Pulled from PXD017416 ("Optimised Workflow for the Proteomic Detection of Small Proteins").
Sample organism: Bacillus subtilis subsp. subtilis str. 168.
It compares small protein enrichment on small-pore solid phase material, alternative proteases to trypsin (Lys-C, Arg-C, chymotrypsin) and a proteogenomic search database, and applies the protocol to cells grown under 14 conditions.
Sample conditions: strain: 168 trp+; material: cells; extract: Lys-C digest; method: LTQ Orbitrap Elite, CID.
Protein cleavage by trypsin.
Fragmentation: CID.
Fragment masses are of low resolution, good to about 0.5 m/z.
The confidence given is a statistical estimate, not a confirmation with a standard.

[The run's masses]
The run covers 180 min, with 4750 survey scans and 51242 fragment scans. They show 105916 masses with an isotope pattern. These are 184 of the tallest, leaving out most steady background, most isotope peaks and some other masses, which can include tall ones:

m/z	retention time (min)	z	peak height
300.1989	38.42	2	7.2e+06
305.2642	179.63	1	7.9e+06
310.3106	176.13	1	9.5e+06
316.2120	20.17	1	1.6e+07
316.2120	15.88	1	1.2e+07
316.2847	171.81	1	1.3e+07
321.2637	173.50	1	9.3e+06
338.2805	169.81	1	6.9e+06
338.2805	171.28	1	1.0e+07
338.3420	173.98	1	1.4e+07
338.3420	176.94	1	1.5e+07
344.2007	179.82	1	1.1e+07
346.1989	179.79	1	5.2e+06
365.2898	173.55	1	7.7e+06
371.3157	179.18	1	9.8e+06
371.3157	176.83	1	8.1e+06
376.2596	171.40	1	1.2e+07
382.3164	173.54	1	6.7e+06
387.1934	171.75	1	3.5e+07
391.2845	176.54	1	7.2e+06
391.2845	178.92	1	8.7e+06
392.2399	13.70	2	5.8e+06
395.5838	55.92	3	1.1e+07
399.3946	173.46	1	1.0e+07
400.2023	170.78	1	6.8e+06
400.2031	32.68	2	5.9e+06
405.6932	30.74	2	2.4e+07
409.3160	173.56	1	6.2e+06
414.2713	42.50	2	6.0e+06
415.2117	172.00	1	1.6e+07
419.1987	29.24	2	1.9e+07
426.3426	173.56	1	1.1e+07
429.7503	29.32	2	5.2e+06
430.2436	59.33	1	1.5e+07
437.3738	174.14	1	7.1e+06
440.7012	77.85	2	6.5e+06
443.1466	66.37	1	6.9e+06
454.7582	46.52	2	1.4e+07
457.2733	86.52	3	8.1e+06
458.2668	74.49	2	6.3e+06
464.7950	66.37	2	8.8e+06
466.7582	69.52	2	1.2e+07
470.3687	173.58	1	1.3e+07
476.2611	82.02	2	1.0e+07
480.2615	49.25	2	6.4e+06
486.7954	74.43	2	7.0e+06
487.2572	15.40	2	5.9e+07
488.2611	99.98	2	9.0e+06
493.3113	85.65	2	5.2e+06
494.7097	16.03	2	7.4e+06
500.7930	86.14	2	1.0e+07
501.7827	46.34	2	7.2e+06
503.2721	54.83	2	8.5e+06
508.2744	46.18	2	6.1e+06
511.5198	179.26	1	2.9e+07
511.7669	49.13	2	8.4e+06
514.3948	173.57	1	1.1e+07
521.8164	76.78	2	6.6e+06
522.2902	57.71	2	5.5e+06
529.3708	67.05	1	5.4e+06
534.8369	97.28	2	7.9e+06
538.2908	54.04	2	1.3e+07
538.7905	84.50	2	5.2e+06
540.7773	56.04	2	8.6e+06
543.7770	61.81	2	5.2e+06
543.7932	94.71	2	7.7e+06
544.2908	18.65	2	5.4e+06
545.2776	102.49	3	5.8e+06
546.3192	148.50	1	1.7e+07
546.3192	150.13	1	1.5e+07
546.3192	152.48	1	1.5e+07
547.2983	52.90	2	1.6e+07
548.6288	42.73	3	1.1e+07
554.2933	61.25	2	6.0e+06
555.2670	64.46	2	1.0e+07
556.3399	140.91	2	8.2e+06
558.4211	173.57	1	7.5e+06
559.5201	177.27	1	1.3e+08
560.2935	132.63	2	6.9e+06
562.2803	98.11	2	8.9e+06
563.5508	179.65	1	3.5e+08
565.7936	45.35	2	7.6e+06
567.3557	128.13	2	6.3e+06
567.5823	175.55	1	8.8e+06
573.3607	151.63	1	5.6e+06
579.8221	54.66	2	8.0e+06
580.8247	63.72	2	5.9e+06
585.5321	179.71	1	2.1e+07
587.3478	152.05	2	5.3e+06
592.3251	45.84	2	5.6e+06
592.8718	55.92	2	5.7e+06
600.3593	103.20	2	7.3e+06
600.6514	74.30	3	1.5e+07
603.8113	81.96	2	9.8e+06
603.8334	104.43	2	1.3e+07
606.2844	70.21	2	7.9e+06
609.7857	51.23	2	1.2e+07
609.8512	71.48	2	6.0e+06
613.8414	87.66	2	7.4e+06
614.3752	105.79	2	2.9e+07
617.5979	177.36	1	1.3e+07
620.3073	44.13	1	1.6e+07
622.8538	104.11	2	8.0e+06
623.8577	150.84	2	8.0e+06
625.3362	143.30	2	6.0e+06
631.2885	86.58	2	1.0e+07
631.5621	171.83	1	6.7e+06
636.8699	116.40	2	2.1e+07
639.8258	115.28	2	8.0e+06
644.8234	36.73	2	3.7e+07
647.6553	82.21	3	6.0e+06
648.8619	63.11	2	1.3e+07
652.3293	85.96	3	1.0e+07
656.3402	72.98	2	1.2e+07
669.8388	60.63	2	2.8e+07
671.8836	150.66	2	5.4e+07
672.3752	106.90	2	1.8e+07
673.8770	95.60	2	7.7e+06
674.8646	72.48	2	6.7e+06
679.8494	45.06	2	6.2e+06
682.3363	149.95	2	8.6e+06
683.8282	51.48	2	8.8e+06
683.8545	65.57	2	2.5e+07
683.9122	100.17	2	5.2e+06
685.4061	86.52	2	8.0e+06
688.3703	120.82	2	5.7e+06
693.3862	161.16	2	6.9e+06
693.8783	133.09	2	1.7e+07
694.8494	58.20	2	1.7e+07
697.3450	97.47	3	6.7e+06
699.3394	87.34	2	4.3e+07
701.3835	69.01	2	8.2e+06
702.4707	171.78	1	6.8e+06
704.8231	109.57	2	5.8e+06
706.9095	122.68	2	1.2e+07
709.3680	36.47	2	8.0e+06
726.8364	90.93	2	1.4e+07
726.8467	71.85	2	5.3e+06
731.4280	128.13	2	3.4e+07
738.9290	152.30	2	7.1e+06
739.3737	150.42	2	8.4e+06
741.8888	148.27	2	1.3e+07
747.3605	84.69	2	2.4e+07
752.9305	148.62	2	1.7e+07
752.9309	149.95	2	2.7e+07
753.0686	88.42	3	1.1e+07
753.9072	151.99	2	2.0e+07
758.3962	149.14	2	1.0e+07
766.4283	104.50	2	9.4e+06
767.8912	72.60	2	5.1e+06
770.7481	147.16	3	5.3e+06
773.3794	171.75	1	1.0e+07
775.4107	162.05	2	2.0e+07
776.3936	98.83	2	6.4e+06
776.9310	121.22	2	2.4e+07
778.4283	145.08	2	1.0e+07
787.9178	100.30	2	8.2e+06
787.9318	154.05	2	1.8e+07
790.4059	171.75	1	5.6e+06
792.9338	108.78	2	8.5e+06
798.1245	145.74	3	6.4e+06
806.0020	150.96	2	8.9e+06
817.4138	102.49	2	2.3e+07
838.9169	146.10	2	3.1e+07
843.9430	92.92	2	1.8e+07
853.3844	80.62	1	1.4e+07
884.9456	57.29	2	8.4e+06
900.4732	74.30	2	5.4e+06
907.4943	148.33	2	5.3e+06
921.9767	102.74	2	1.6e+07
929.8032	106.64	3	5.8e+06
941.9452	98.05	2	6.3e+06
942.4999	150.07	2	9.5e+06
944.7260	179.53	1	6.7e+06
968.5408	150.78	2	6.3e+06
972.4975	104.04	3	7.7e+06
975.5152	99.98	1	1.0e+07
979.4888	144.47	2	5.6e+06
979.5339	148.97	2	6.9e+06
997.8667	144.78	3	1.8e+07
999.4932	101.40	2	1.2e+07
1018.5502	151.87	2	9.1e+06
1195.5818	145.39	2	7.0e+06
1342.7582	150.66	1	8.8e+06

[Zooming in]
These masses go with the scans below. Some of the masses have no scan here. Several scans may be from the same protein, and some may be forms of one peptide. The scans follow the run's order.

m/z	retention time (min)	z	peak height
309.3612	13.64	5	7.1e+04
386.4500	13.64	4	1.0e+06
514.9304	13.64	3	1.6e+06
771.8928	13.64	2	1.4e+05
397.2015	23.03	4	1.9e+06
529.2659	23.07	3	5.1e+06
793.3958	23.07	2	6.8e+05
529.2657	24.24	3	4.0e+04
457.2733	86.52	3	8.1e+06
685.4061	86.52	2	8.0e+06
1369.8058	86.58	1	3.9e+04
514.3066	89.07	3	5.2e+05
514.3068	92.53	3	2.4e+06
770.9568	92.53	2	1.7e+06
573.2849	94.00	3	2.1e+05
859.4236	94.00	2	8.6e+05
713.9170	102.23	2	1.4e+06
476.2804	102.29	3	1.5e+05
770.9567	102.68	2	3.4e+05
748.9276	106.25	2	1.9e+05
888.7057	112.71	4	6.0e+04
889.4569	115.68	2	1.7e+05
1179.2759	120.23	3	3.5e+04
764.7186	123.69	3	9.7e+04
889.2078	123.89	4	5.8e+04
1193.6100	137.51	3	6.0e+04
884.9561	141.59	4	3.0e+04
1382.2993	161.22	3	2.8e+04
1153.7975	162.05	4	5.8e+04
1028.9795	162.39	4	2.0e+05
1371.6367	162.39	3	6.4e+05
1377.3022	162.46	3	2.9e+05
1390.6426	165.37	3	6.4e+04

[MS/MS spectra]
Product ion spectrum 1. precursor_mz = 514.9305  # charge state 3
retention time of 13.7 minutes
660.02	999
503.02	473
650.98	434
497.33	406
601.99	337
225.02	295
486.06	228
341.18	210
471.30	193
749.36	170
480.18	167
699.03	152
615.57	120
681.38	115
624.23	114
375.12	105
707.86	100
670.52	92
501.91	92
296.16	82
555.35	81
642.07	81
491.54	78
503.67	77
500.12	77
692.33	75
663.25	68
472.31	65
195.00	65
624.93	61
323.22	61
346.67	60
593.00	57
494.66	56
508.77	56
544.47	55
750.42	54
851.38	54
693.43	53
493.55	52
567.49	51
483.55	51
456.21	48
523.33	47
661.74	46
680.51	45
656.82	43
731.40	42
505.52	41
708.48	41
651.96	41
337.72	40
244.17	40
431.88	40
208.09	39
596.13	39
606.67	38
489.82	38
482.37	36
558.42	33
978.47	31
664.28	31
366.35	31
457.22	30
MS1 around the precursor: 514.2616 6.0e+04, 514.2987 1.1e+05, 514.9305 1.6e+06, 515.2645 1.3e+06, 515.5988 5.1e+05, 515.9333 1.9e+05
Ions assigned: 341.18 -> y3 +HGK | 456.21 -> y4 +D | 555.35 -> y5 +V | 692.33 -> y6 +H | 346.67 -> y6^2+ | 749.36 -> y7 +G | 375.12 -> y7^2+ | 431.88 -> y8^2+ +I | 482.37 -> y9^2+ +T | 567.49 -> y11^2+ +IG | 624.23 -> y12^2+ +N | 660.02 -> y13^2+ +A | 225.02 -> b2 +SH | 296.16 -> b3 +A | 523.33 -> b5 +NI | 681.38 -> b7 +GT | 851.38 -> b9 +IG | 544.47 -> b11^2+ +HV | 601.99 -> b12^2+ +D | 670.52 -> b13^2+ +H | 699.03 -> b14^2+ +G | 323.22 -> y3-H2O | 731.40 -> y7-H2O | 501.91 -> y10-H2O^2+ | 615.57 -> y12-H2O^2+ | 650.98 -> y13-H2O^2+ | 486.06 -> y14^3+ or b10-H2O^2+ | 750.42 -> y7 M+1
Shortlist:
* SHANIGTIGHVDHGK | 99%
From: Elongation factor Tu (tuf, P33166)

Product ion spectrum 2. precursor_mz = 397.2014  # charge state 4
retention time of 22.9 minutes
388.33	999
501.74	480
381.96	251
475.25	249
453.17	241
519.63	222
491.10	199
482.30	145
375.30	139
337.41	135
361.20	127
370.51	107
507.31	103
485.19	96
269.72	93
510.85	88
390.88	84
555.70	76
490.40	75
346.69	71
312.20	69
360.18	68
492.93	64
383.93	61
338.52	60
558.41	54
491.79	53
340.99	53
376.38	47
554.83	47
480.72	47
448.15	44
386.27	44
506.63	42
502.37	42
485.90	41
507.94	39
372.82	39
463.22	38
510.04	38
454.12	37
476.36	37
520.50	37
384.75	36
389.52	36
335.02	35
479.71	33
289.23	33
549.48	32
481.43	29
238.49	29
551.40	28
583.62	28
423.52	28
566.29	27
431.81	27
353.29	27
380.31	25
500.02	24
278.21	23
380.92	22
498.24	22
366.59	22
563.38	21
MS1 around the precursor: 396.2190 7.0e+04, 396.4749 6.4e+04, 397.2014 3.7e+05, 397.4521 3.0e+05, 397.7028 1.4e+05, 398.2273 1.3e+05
Compared with scan 1, the neutral mass is about 43.01 Da heavier. Recurring here: scan 1's y7^2+ and y9^2+. Moved by the same mass: scan 1's b5 to 566.29.
Ions assigned: 375.30 -> y7^2+ | 482.30 -> y9^2+ +TI | 510.85 -> y10^2+ +G | 453.17 -> b4 | 566.29 -> b5 +I | 501.74 -> y10-H2O^2+ | 507.31 -> b10-H2O^2+ | 454.12 -> b4 M+1
Shortlist:
* [Carbamyl]-SHANIGTIGHVDHGK | 85%
From: Elongation factor Tu (tuf, P33166)

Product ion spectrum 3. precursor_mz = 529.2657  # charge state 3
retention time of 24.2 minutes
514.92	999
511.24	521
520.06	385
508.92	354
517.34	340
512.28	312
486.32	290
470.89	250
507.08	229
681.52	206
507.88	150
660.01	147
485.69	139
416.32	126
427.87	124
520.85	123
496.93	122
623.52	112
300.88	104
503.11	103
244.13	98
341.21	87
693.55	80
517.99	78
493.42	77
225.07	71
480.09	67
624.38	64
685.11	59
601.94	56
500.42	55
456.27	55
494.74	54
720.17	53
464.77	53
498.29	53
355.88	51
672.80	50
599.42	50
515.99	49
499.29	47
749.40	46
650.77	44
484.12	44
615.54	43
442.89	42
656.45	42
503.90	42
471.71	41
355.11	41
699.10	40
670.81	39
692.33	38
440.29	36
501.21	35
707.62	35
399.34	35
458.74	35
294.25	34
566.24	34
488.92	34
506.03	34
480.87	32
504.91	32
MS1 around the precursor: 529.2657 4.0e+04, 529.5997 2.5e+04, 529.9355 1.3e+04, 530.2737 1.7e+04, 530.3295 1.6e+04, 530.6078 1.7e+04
Compared with scan 1, the neutral mass is about 43.01 Da heavier. Shared peaks include that scan's y3, y4, y6, y7 and y13^2+. Moved by the same mass, divided by the ion's charge: scan 1's b5 to 566.24, b12^2+ to 623.52.
Ions assigned: 341.21 -> y3 +HGK | 456.27 -> y4 +D | 692.33 -> y6 +HV | 749.40 -> y7 +G | 511.24 -> y10^2+ +GTI | 660.01 -> y13^2+ +ANI | 486.32 -> y14^3+ +H | 566.24 -> b5 | 623.52 -> b12^2+
Shortlist:
* [Carbamyl]-SHANIGTIGHVDHGK | 70%
From: Elongation factor Tu (tuf, P33166), if the peptide is right

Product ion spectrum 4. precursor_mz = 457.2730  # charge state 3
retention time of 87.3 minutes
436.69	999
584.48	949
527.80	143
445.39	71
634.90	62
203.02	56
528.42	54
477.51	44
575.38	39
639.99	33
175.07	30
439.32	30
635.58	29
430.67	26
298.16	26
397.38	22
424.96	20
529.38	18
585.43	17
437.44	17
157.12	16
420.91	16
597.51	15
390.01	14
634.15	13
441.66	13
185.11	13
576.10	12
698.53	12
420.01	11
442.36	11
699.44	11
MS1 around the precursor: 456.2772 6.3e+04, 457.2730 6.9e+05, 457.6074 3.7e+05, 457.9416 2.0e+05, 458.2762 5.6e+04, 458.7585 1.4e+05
Ions assigned: 397.38 -> y3 +LHK | 477.51 -> y9^2+ | 527.80 -> y10^2+ +T | 584.48 -> y11^2+ +L | 634.90 -> y12^2+ +T | 203.02 -> b2 +TT | 298.16 -> b3-H2O | 175.07 -> a2
Shortlist:
* TTLTAAITTVLHK | 99%
From: Elongation factor Tu (tuf, P33166)

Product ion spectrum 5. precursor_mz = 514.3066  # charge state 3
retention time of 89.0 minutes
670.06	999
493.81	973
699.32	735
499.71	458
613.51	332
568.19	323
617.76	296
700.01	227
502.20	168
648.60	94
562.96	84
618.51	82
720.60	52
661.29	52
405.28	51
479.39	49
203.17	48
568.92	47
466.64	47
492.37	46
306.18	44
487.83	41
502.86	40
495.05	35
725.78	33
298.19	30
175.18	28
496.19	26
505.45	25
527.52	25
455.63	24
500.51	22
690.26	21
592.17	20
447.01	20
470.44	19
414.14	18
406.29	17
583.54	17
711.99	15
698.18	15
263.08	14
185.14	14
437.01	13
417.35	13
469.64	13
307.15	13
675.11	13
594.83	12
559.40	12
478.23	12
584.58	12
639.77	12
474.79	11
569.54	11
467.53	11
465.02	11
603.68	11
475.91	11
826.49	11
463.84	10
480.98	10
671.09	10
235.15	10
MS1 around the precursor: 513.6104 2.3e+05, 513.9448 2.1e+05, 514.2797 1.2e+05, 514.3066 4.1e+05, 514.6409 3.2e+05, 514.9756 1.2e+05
Ions assigned: no assignments
Shortlist: no reliable match

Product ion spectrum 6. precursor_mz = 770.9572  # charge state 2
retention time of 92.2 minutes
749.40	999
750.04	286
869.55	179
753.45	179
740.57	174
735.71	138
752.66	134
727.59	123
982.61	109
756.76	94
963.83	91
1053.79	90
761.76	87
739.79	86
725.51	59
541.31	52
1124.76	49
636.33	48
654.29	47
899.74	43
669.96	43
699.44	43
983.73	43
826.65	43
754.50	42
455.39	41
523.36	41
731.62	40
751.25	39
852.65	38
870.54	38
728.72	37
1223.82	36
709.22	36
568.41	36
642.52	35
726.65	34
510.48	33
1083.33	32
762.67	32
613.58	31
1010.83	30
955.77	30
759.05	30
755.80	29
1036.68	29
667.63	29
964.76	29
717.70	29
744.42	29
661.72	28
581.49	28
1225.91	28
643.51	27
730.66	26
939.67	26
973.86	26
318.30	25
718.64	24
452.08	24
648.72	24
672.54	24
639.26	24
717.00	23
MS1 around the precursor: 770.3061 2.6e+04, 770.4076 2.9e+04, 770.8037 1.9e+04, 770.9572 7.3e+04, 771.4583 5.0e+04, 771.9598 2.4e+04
Ions assigned: 318.30 -> y2 +K[Carbamyl]K | 455.39 -> y3 +H | 568.41 -> y4 +L | 667.63 -> y5 +V | 869.55 -> y7 +TT | 982.61 -> y8 +I | 1053.79 -> y9 +A | 1124.76 -> y10 +A | 1225.91 -> y11 +T | 672.54 -> b7 | 1223.82 -> b12 | 1036.68 -> y9-NH3 | 541.31 -> b6-H2O | 761.76 -> precursor-H2O^2+ | 870.54 -> y7 M+1 | 983.73 -> y8 M+1
Shortlist:
* TTLTAAITTVLHK[Carbamyl]K | 90%
From: Elongation factor Tu (tuf, P33166)

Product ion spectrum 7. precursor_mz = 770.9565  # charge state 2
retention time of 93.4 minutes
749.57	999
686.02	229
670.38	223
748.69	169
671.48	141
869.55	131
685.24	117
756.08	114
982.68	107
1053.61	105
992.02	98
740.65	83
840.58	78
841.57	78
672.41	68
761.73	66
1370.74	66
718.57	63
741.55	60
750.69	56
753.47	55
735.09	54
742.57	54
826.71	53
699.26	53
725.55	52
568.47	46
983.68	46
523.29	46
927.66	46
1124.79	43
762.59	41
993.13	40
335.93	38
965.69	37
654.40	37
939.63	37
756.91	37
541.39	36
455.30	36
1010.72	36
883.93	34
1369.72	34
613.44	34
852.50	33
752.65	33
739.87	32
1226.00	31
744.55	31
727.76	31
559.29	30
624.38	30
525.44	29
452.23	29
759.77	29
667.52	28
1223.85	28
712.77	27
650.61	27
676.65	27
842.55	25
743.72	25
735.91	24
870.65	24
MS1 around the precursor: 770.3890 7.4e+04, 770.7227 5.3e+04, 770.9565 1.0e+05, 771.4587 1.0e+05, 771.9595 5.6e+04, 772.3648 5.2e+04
Same precursor as scan 6. Shared peaks include scan 6's b12, y3, y4, y5, y7, y8, y9 and y10.
Ions assigned: 455.30 -> y3 +HK[Carbamyl]K | 568.47 -> y4 +L | 667.52 -> y5 +V | 869.55 -> y7 +TT | 982.68 -> y8 +I | 1053.61 -> y9 +A | 1124.79 -> y10 +A | 670.38 -> y12^2+ +LT | 559.29 -> b6 | 1223.85 -> b12 | 852.50 -> y7-NH3 | 965.69 -> y8-NH3 | 541.39 -> b6-H2O | 654.40 -> b7-H2O | 870.65 -> y7 M+1 | 983.68 -> y8 M+1
Shortlist:
* TTLTAAITTVLHK[Carbamyl]K | 80%
* TTLTAAITTVLHKK[Carbamyl] | 10%
The site of the modification is ambiguous.
From: Elongation factor Tu (tuf, P33166)

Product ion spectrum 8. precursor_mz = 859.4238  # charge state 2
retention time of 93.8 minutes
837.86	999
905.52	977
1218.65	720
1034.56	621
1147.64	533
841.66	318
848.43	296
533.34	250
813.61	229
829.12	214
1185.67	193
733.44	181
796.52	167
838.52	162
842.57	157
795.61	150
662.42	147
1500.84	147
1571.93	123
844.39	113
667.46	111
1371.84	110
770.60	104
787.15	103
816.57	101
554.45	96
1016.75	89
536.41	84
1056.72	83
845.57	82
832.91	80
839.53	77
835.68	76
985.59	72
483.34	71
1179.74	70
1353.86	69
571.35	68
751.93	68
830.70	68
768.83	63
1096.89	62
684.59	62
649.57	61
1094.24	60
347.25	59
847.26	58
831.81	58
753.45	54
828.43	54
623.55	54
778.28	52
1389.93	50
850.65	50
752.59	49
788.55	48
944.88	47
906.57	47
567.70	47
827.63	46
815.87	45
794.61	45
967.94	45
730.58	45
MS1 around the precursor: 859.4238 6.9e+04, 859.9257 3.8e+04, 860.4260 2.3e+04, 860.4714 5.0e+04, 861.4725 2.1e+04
Ions assigned: 347.25 -> y3 +EAK | 533.34 -> y4 +W | 662.42 -> y5 +E | 733.44 -> y6 +A | 848.43 -> y7 +D | 905.52 -> y8 +G | 1034.56 -> y9 +E | 1147.64 -> y10 +L | 1218.65 -> y11 +A | 751.93 -> y13^2+ +LK[Carbamyl] | 571.35 -> b6 | 684.59 -> b7 +L | 813.61 -> b8 +E | 985.59 -> b10 +GD | 1056.72 -> b11 +A | 1185.67 -> b12 +E | 1371.84 -> b13 +W | 1500.84 -> b14 +E | 1571.93 -> b15 +A | 483.34 -> b5-NH3 | 554.45 -> b6-NH3 | 667.46 -> b7-NH3 | 795.61 -> b8-H2O | 796.52 -> b8-NH3 | 1353.86 -> b13-H2O | 850.65 -> precursor-H2O^2+ | 906.57 -> y8 M+1
Shortlist:
* GSALK[Carbamyl]ALEGDAEWEAK | 90%
From: Elongation factor Tu (tuf, P33166)

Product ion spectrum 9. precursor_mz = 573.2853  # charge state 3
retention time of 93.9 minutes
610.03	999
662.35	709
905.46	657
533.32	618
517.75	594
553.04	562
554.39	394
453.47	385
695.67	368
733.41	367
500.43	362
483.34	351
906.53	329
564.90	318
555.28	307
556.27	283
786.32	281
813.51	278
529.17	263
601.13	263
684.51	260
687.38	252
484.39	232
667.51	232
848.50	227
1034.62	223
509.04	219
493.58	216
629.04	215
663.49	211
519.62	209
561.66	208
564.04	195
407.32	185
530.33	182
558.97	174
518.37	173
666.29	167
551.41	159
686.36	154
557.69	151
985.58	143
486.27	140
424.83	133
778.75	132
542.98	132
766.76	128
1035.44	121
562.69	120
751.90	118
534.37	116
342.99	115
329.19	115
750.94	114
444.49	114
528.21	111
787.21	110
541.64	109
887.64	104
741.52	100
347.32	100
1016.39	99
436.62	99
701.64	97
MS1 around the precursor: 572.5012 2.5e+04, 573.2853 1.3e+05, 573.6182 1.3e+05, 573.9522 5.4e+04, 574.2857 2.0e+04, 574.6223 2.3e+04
The same neutral mass as scan 8, in a different charge state and at about the same time. Recurring here: scan 8's b10, y3, y4, y5, y6, y7, y8 and y13^2+.
Ions assigned: 347.32 -> y3 +EAK | 533.32 -> y4 +W | 662.35 -> y5 +E | 733.41 -> y6 +A | 848.50 -> y7 +D | 905.46 -> y8 +G | 453.47 -> y8^2+ | 517.75 -> y9^2+ +E | 610.03 -> y11^2+ +AL | 695.67 -> y12^2+ +K[Carbamyl] | 751.90 -> y13^2+ +L | 329.19 -> b4 | 500.43 -> b5 +K[Carbamyl] | 684.51 -> b7 +AL | 342.99 -> b7^2+ | 813.51 -> b8 +E | 407.32 -> b8^2+ | 985.58 -> b10 +GD | 493.58 -> b10^2+ | 750.94 -> b14^2+ | 483.34 -> b5-NH3 | 554.39 -> y15^3+ or b6-NH3 | 686.36 -> b13^2+ or y12-H2O^2+ | 534.37 -> y4 M+1 | 663.49 -> y5 M+1 | 906.53 -> y8 M+1
Shortlist:
* GSALK[Carbamyl]ALEGDAEWEAK | 90%
From: Elongation factor Tu (tuf, P33166)

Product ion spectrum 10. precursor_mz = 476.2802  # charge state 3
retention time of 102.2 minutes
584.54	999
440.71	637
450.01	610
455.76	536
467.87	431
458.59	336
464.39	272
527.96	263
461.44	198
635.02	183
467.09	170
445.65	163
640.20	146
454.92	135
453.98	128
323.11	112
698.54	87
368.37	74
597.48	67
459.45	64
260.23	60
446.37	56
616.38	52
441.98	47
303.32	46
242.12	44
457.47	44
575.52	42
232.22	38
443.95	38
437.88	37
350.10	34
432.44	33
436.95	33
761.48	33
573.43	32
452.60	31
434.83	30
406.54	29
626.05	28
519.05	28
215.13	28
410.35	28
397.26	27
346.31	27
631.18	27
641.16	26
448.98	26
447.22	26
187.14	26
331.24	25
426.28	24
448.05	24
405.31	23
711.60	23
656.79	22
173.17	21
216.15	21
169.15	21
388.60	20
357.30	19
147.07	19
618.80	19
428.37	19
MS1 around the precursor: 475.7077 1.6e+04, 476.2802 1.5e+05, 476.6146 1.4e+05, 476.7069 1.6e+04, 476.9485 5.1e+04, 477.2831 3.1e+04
Compared with scan 4, the neutral mass is about 57.02 Da heavier. The peaks in common include that scan's y10^2+, y11^2+ and y12^2+. Shifted by that mass: scan 4's b2 to 260.23.
Ions assigned: 597.48 -> y5 | 698.54 -> y6 +T | 441.98 -> y8^2+ +AI | 527.96 -> y10^2+ +TA | 584.54 -> y11^2+ +L | 635.02 -> y12^2+ +T | 260.23 -> b2 +[Carbamidomethyl]-TT | 616.38 -> b6 | 232.22 -> a2
Shortlist:
* [Carbamidomethyl]-TTLTAAITTVLHK | 85%
From: Elongation factor Tu (tuf, P33166)

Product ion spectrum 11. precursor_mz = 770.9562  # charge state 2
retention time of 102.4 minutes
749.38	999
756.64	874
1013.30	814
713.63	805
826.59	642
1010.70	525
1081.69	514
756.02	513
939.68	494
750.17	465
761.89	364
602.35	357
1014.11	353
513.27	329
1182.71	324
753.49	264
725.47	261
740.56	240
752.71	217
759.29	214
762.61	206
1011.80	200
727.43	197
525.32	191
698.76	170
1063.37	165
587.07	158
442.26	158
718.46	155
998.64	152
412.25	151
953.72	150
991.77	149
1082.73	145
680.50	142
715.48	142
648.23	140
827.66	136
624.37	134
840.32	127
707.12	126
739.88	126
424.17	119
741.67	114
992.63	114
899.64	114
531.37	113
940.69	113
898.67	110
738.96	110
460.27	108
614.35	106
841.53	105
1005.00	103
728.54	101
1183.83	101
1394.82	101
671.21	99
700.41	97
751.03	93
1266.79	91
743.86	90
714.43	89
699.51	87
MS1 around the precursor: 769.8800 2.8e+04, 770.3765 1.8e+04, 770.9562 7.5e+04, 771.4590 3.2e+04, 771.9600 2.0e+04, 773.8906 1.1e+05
Ions assigned: 412.25 -> y3 +HKK | 525.32 -> y4 +L | 624.37 -> y5 +V | 725.47 -> y6 +T | 826.59 -> y7 +T | 939.68 -> y8 +I | 1010.70 -> y9 +A | 1081.69 -> y10 +A | 1182.71 -> y11 +T | 460.27 -> b4 | 531.37 -> b5 +A | 602.35 -> b6 +A | 715.48 -> b7 +I | 1266.79 -> b12 | 1394.82 -> b13 +K | 442.26 -> b4-H2O | 513.27 -> b5-H2O | 998.64 -> b10-H2O | 761.89 -> precursor-H2O^2+ | 827.66 -> y7 M+1 | 940.69 -> y8 M+1 | 1011.80 -> y9 M+1 | 1082.73 -> y10 M+1 | 1183.83 -> y11 M+1
Shortlist:
* [Carbamyl]-TTLTAAITTVLHKK | 80%
From: Elongation factor Tu (tuf, P33166), if the peptide is right

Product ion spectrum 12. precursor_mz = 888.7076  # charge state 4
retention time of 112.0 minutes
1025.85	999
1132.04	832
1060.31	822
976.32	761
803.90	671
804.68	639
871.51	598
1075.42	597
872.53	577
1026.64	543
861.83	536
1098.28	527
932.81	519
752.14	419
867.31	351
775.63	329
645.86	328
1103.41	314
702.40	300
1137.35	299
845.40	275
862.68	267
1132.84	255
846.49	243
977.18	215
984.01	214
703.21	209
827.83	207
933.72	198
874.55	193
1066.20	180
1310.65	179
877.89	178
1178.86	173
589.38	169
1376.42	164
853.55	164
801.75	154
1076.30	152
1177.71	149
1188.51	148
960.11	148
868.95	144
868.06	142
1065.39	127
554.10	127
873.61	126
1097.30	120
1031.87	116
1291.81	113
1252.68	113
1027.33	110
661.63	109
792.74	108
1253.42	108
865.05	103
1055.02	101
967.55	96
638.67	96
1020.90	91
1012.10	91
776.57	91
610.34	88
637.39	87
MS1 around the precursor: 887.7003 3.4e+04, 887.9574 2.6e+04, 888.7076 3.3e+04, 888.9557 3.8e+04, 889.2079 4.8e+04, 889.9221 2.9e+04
Ions assigned: 661.63 -> y11^2+ | 775.63 -> y13^2+ +PM | 803.90 -> y14^2+ +G | 932.81 -> y17^2+ +AAD | 976.32 -> y18^2+ +S | 1025.85 -> y19^2+ +V | 1075.42 -> y20^2+ +V | 1132.04 -> y21^2+ +L | 1188.51 -> y22^2+ +I | 1252.68 -> y24^2+ +GA | 871.51 -> b18-H2O^2+ | 1031.87 -> y30^3+ or b30^3+
Shortlist:
* NMITGAAQM[Oxidation]DGAILVVSAADGPMPQTREHILLSK | 55%
* NM[Oxidation]ITGAAQMDGAILVVSAADGPMPQTREHILLSK | 35%
The site of the modification is ambiguous.
From: Elongation factor Tu (tuf, P33166)

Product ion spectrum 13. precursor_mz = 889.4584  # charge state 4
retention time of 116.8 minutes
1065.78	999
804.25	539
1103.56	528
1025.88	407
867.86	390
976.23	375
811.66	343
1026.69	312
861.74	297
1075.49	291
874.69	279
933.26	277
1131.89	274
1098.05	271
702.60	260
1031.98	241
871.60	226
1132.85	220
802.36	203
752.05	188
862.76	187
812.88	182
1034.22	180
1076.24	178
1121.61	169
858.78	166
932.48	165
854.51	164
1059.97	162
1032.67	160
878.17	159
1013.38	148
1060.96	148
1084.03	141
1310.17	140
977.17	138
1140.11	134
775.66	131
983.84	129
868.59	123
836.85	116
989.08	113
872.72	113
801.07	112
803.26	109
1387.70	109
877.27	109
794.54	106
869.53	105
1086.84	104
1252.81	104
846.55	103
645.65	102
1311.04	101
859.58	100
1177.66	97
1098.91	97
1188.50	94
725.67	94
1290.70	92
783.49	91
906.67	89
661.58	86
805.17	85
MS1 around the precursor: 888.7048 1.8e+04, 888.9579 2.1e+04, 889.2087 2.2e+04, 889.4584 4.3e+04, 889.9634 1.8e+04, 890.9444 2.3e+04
Ions assigned: 661.58 -> y11^2+ | 804.25 -> y14^2+ +GPM | 932.48 -> y17^2+ +AAD | 976.23 -> y18^2+ +S | 1025.88 -> y19^2+ +V | 1131.89 -> y21^2+ +LV | 1188.50 -> y22^2+ +I | 1290.70 -> b13
Shortlist:
* NM[Oxidation]ITGAAQMDGAILVVSAADGPMPQTREHILLSK as its M+3 isotope | 60%
* NMITGAAQM[Oxidation]DGAILVVSAADGPMPQTREHILLSK as its M+3 isotope | 30%
The site of the modification is ambiguous.
From: Elongation factor Tu (tuf, P33166)

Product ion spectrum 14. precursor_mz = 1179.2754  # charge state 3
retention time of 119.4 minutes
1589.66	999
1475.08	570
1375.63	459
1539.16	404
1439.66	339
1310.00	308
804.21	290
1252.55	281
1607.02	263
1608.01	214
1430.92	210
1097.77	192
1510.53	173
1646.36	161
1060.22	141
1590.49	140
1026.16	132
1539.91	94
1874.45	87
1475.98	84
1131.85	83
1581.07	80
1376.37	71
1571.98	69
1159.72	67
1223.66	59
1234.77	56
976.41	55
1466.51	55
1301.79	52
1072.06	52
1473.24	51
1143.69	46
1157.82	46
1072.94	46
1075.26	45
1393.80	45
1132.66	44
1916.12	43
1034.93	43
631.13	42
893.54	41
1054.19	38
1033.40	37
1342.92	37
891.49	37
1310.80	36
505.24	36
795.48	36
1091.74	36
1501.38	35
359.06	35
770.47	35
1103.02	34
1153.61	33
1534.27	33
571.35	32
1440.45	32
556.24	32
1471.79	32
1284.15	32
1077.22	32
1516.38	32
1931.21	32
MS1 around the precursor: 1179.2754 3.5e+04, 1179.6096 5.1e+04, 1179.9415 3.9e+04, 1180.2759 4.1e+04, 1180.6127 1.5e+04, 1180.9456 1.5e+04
Ions assigned: 1607.02 -> y14 | 804.21 -> y14^2+ | 1075.26 -> y20^2+ | 1131.85 -> y21^2+ +L | 1223.66 -> y23^2+ +AI | 1252.55 -> y24^2+ +G | 1310.00 -> y25^2+ +D | 1375.63 -> y26^2+ +M | 1439.66 -> y27^2+ +Q | 1475.08 -> y28^2+ +A | 1510.53 -> y29^2+ +A | 1589.66 -> y31^2+ +TG | 1060.22 -> y31^3+ | 1646.36 -> y32^2+ +I | 1097.77 -> y32^3+ | 359.06 -> b3 +NMI | 1033.40 -> b10 | 1501.38 -> y29-H2O^2+ | 571.35 -> b6-NH3 | 770.47 -> b8-NH3 | 1473.24 -> b29-H2O^2+ | 1539.16 -> y30^2+ or b30^2+ | 1608.01 -> y14 M+1
Shortlist:
* NMITGAAQMDGAILVVSAADGPMPQTREHILLSK | 90%
From: Elongation factor Tu (tuf, P33166)

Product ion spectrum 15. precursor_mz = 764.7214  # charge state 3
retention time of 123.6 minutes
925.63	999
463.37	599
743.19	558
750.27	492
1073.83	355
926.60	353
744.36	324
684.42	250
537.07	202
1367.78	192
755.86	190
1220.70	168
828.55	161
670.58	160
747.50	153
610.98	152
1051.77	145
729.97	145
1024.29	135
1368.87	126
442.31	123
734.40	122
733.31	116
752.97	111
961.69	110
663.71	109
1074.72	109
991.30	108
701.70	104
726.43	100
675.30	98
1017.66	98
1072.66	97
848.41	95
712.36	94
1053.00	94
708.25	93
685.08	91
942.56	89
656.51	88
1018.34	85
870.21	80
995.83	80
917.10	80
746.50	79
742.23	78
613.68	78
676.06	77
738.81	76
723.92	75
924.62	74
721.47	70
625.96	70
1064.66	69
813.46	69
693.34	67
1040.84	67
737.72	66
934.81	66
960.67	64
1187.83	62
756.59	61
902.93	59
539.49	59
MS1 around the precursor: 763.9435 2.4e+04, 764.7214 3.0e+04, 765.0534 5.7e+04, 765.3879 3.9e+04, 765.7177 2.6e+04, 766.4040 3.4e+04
Ions assigned: 442.31 -> y4 | 656.51 -> y6 +DV | 828.55 -> y8 +GD | 925.63 -> y9 +P | 463.37 -> y9^2+ | 1072.66 -> y10 +F | 537.07 -> y10^2+ | 1187.83 -> y11 +D | 726.43 -> b6 | 813.46 -> b7 +S | 942.56 -> b8 +E | 1220.70 -> b10 +YD | 610.98 -> b10^2+ | 1367.78 -> b11 +F | 684.42 -> b11^2+ | 733.31 -> b12^2+ +P | 1024.29 -> b18^2+ | 1073.83 -> b19^2+ +V | 924.62 -> b8-H2O | 723.92 -> b12-H2O^2+ | 917.10 -> b16-H2O^2+ | 1064.66 -> b19-H2O^2+ | 926.60 -> y9 M+1 | 1368.87 -> b11 M+1
Shortlist:
* EVRDLLSEYDFPGDDVPVVK | 99%
From: Elongation factor Tu (tuf, P33166)

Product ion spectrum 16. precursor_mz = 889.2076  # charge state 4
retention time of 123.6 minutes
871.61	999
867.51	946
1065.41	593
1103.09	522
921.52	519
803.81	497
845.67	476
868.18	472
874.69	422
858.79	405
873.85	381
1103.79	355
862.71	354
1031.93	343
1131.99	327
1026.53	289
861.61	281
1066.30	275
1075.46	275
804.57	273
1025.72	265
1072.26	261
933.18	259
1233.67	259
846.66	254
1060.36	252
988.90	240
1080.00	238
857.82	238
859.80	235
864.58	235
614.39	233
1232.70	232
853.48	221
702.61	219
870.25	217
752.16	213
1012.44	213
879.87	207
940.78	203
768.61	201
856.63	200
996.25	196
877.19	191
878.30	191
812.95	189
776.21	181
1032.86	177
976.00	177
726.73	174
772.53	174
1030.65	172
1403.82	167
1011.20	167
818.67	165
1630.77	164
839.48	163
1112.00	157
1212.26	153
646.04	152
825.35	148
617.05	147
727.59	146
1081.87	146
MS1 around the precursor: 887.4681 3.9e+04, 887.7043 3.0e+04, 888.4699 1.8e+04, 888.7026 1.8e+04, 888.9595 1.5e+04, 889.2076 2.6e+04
Ions assigned: 839.48 -> y7 | 861.61 -> y15^2+ | 976.00 -> y18^2+ +SAA | 1075.46 -> y20^2+ +VV | 1131.99 -> y21^2+ +L | 873.85 -> y25^3+ | 1065.41 -> y31^3+ | 1103.09 -> y32^3+ +I | 1403.82 -> b14 | 871.61 -> b18-H2O^2+ | 1031.93 -> y30^3+ or b30^3+
Shortlist:
* NMITGAAQM[Oxidation]DGAILVVSAADGPMPQTREHILLSK as its M+2 isotope | 85%
From: Elongation factor Tu (tuf, P33166)

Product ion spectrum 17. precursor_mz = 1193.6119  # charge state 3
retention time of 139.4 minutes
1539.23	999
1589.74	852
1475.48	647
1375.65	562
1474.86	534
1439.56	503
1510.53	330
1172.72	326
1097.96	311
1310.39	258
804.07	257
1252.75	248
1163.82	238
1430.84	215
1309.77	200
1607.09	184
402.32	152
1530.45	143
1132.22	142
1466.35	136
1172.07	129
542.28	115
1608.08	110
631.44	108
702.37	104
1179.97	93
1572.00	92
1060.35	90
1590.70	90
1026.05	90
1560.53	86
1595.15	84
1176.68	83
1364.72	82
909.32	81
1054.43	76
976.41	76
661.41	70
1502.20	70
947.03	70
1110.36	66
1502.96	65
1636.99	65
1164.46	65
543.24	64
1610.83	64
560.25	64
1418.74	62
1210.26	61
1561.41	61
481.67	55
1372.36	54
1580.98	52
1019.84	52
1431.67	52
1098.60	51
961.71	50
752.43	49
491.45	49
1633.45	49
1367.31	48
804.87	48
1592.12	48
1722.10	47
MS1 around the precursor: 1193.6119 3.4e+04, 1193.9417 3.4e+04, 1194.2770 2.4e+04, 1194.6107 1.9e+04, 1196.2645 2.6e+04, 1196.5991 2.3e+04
Ions assigned: 1607.09 -> y14 | 804.07 -> y14^2+ | 1722.10 -> y15 +D | 976.41 -> y18^2+ +SAA | 1309.77 -> y25^2+ | 1375.65 -> y26^2+ +M | 1439.56 -> y27^2+ +Q | 1474.86 -> y28^2+ +A | 1510.53 -> y29^2+ +A | 1539.23 -> y30^2+ +G | 1589.74 -> y31^2+ +T | 1060.35 -> y31^3+ | 1097.96 -> y32^3+ +I | 402.32 -> b3 +[Carbamyl]-NMI | 560.25 -> b5 +TG | 631.44 -> b6 +A | 702.37 -> b7 +A | 961.71 -> b9 +QM | 1430.84 -> b14 | 1560.53 -> b30^2+ | 1636.99 -> y32-H2O^2+ | 542.28 -> b5-H2O | 1610.83 -> b16-H2O | 1176.68 -> a12 | 1431.67 -> b14 M+1 | 1608.08 -> y14 M+1
Shortlist:
* [Carbamyl]-NMITGAAQMDGAILVVSAADGPMPQTREHILLSK | 35%
From: Elongation factor Tu (tuf, P33166), if the peptide is right

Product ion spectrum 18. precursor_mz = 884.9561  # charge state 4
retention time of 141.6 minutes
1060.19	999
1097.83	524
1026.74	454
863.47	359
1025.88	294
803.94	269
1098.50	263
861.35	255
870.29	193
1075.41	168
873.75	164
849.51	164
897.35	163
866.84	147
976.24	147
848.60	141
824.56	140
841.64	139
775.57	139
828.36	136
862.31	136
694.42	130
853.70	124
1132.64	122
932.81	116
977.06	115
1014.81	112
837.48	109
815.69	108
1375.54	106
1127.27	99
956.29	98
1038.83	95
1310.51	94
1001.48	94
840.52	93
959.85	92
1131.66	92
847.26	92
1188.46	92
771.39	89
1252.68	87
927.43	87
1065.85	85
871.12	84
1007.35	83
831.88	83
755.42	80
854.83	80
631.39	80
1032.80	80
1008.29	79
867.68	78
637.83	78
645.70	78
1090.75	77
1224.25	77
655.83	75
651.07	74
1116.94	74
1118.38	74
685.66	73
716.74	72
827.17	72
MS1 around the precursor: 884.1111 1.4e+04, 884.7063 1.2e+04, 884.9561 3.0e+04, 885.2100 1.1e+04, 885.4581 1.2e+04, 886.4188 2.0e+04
Ions assigned: 775.57 -> y13^2+ | 932.81 -> y17^2+ | 976.24 -> y18^2+ +S | 651.07 -> y18^3+ | 1025.88 -> y19^2+ +V | 1075.41 -> y20^2+ +V | 1131.66 -> y21^2+ +L | 1188.46 -> y22^2+ +I | 1252.68 -> y24^2+ +GA | 873.75 -> y25^3+ +D | 1375.54 -> y26^2+ +M | 1060.19 -> y31^3+ | 1097.83 -> y32^3+ +I | 863.47 -> b18-H2O^2+ | 631.39 -> a7
Shortlist:
* NMITGAAQMDGAILVVSAADGPMPQTREHILLSK as its M+1 isotope | 55%
* N[Deamidated]MITGAAQMDGAILVVSAADGPMPQTREHILLSK | 10%
* NMITGAAQMDGAILVVSAADGPMPQ[Deamidated]TREHILLSK | 5%
From: Elongation factor Tu (tuf, P33166), if the peptide is right

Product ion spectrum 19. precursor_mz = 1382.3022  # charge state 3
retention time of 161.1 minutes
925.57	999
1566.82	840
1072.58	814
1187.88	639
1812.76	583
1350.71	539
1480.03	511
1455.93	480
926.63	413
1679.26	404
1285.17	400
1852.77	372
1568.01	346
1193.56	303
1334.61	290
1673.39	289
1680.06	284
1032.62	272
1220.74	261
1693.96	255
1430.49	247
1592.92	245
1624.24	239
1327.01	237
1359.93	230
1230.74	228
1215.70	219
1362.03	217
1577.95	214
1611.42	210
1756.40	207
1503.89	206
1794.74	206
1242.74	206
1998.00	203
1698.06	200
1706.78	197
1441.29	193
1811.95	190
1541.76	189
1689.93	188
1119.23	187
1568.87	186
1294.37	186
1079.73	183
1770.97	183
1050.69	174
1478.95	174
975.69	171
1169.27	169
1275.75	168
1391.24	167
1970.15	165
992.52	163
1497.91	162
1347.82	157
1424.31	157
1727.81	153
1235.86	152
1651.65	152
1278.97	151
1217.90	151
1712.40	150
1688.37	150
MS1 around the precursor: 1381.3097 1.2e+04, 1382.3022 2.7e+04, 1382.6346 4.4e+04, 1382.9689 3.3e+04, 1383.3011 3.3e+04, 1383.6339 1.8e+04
Compared with scan 15, this peptide measures about 1852.74 Da heavier. Recurring here: that scan's y9, y10 and y11.
Ions assigned: 925.57 -> y9 | 1072.58 -> y10 +F | 1187.88 -> y11 +D | 1350.71 -> y12 +Y | 1566.82 -> y14 +SE | 1334.61 -> y23^2+ | 1812.76 -> y31^2+ | 1706.78 -> b14 | 1852.77 -> b31^2+ | 1032.62 -> y18^2+ or b17-H2O^2+ | 1480.03 -> b24^2+ or y13 | 926.63 -> y9 M+1 | 1568.01 -> y14 M+1
Shortlist:
* C[Carbamidomethyl]DM[Oxidation]VDDEELLELVEM[Oxidation]EVRDLLSEYDFPGDDVPVVK | 90%
From: Elongation factor Tu (tuf, P33166)

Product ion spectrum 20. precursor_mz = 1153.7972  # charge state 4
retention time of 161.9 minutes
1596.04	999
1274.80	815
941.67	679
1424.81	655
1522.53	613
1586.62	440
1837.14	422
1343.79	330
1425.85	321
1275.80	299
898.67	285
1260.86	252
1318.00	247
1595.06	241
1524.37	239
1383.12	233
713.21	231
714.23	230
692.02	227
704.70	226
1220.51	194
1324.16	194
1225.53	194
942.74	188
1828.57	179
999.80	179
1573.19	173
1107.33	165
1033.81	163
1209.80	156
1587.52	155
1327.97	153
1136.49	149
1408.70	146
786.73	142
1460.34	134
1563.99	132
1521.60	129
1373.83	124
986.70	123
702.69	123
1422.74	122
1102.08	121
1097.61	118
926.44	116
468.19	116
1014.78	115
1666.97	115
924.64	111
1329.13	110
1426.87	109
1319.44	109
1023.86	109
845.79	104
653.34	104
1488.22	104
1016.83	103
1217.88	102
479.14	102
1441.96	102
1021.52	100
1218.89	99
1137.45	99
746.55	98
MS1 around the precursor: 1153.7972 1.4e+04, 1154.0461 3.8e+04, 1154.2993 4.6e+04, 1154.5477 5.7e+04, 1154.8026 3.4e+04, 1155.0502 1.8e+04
Ions assigned: no assignments
Shortlist: not identified

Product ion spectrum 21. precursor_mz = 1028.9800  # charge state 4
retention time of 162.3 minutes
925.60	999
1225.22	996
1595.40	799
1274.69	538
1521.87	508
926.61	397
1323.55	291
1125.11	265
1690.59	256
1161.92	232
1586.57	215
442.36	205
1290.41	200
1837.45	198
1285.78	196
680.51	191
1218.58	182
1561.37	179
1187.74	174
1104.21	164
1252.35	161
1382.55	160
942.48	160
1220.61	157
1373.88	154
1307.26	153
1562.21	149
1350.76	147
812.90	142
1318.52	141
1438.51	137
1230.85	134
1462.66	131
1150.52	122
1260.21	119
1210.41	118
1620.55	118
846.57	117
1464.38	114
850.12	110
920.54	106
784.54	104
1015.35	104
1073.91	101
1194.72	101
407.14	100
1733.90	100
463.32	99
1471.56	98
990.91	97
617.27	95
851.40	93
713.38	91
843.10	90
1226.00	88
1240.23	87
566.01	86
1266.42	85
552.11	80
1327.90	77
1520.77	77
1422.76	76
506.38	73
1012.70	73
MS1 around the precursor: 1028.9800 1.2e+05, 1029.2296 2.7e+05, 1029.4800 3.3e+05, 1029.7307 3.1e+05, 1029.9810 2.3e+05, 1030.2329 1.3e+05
Compared with scan 19, the neutral mass is about 31.99 Da lighter. The peaks in common include that scan's y9, y11 and y12.
Ions assigned: 442.36 -> y4 | 925.60 -> y9 | 463.32 -> y9^2+ | 1187.74 -> y11 +DF | 1350.76 -> y12 +Y | 1318.52 -> y34^3+ | 407.14 -> b3 +C[Carbamidomethyl]DM | 506.38 -> b4 +V | 1220.61 -> b10 | 1462.66 -> b12 +EL | 1690.59 -> b14 +VE | 1438.51 -> y25-H2O^2+ | 1382.55 -> b23^2+ or y24^2+ | 926.61 -> y9 M+1
Shortlist:
* C[Carbamidomethyl]DMVDDEELLELVEMEVRDLLSEYDFPGDDVPVVK | 90%
From: Elongation factor Tu (tuf, P33166)

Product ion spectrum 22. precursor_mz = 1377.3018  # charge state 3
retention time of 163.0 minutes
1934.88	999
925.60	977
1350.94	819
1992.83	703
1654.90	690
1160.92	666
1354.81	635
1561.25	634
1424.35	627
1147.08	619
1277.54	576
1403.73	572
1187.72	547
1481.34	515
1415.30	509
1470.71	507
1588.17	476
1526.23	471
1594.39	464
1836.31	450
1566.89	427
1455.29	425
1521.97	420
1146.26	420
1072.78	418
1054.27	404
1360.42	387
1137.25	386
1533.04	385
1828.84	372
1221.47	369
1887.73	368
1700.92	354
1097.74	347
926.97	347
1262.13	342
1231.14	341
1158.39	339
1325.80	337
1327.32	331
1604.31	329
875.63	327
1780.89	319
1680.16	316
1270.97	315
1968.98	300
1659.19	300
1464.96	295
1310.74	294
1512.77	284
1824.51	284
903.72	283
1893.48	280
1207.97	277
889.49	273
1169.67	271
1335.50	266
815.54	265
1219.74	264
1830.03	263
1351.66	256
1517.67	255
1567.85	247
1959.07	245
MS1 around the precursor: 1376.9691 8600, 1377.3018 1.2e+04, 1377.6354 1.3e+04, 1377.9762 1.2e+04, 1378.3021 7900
Ions assigned: 925.60 -> y9 | 1072.78 -> y10 +F | 1187.72 -> y11 +D | 1350.94 -> y12 +Y | 1566.89 -> y14 +SE | 1455.29 -> y25^2+ | 1325.80 -> b22^2+ | 1680.16 -> b28^2+ or y15 | 1567.85 -> y14 M+1
Shortlist:
* C[Carbamidomethyl]DMVDDEELLELVEM[Oxidation]EVRDLLSEYDFPGDDVPVVK as its M+1 isotope | 85%
From: Elongation factor Tu (tuf, P33166)

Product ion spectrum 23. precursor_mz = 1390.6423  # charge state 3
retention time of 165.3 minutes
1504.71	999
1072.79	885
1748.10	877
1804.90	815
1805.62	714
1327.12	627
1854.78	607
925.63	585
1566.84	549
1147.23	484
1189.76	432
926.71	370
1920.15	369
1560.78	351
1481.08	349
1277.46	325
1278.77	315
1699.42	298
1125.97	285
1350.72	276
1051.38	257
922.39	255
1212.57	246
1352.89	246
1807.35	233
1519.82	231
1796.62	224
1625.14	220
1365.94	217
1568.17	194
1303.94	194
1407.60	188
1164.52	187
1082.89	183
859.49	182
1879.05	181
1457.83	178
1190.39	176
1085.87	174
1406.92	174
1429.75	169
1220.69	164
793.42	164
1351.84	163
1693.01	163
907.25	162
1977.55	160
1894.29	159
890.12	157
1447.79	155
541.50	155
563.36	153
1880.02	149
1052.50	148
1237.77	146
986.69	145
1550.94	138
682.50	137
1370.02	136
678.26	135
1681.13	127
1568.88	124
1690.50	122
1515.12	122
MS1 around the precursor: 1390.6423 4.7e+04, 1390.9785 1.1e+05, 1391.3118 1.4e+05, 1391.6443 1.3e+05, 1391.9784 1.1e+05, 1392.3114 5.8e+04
Ions assigned: no assignments
Shortlist: not identified

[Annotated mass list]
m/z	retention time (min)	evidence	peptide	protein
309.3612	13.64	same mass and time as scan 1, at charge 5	SHANIGTIGHVDHGK	tuf
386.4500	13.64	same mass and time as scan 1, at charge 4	SHANIGTIGHVDHGK	tuf
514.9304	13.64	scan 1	SHANIGTIGHVDHGK	tuf
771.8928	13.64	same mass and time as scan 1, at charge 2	SHANIGTIGHVDHGK	tuf
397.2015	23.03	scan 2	[Carbamyl]-SHANIGTIGHVDHGK	tuf
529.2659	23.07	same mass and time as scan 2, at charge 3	[Carbamyl]-SHANIGTIGHVDHGK	tuf
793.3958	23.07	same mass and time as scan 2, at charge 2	[Carbamyl]-SHANIGTIGHVDHGK	tuf
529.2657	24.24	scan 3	[Carbamyl]-SHANIGTIGHVDHGK (uncertain)	tuf, if the peptide is right
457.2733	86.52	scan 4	TTLTAAITTVLHK	tuf
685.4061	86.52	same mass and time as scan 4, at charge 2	TTLTAAITTVLHK	tuf
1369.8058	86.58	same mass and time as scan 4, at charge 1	TTLTAAITTVLHK	tuf
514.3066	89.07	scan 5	unassigned	-
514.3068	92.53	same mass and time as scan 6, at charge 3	TTLTAAITTVLHK[Carbamyl]K	tuf
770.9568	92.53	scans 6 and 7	TTLTAAITTVLHK[Carbamyl]K	tuf
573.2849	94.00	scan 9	GSALK[Carbamyl]ALEGDAEWEAK	tuf
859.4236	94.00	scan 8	GSALK[Carbamyl]ALEGDAEWEAK	tuf
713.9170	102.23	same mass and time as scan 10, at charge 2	[Carbamidomethyl]-TTLTAAITTVLHK	tuf
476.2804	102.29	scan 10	[Carbamidomethyl]-TTLTAAITTVLHK	tuf
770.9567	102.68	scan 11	[Carbamyl]-TTLTAAITTVLHKK (uncertain)	tuf, if the peptide is right
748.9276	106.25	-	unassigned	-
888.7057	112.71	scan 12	NMITGAAQM[Oxidation]DGAILVVSAADGPMPQTREHILLSK (site uncertain)	tuf
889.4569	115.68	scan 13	NM[Oxidation]ITGAAQMDGAILVVSAADGPMPQTREHILLSK as its M+3 isotope (site uncertain)	tuf
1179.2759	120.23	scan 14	NMITGAAQMDGAILVVSAADGPMPQTREHILLSK	tuf
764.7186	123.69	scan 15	EVRDLLSEYDFPGDDVPVVK	tuf
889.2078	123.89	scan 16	NMITGAAQM[Oxidation]DGAILVVSAADGPMPQTREHILLSK as its M+2 isotope	tuf
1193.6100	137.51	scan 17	[Carbamyl]-NMITGAAQMDGAILVVSAADGPMPQTREHILLSK (only a guess)	tuf, if the peptide is right
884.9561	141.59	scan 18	NMITGAAQMDGAILVVSAADGPMPQTREHILLSK as its M+1 isotope (uncertain)	tuf, if the peptide is right
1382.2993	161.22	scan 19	C[Carbamidomethyl]DM[Oxidation]VDDEELLELVEM[Oxidation]EVRDLLSEYDFPGDDVPVVK	tuf
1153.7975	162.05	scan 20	unassigned	-
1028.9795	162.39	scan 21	C[Carbamidomethyl]DMVDDEELLELVEMEVRDLLSEYDFPGDDVPVVK	tuf
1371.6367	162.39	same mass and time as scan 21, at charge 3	C[Carbamidomethyl]DMVDDEELLELVEMEVRDLLSEYDFPGDDVPVVK	tuf
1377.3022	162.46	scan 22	C[Carbamidomethyl]DMVDDEELLELVEM[Oxidation]EVRDLLSEYDFPGDDVPVVK as its M+1 isotope	tuf
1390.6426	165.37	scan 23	unassigned	-

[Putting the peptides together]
- Scans 1, 2, 4, 6, 7, 8, 9, 10, 12, 13, 14, 15, 16, 19, 21 and 22: 7 peptides of Elongation factor Tu (tuf, P33166). These scans cover residues 11-39, 92-125 and 139-189 of its 396 residues. Scans 3, 11, 17 and 18 may belong here too.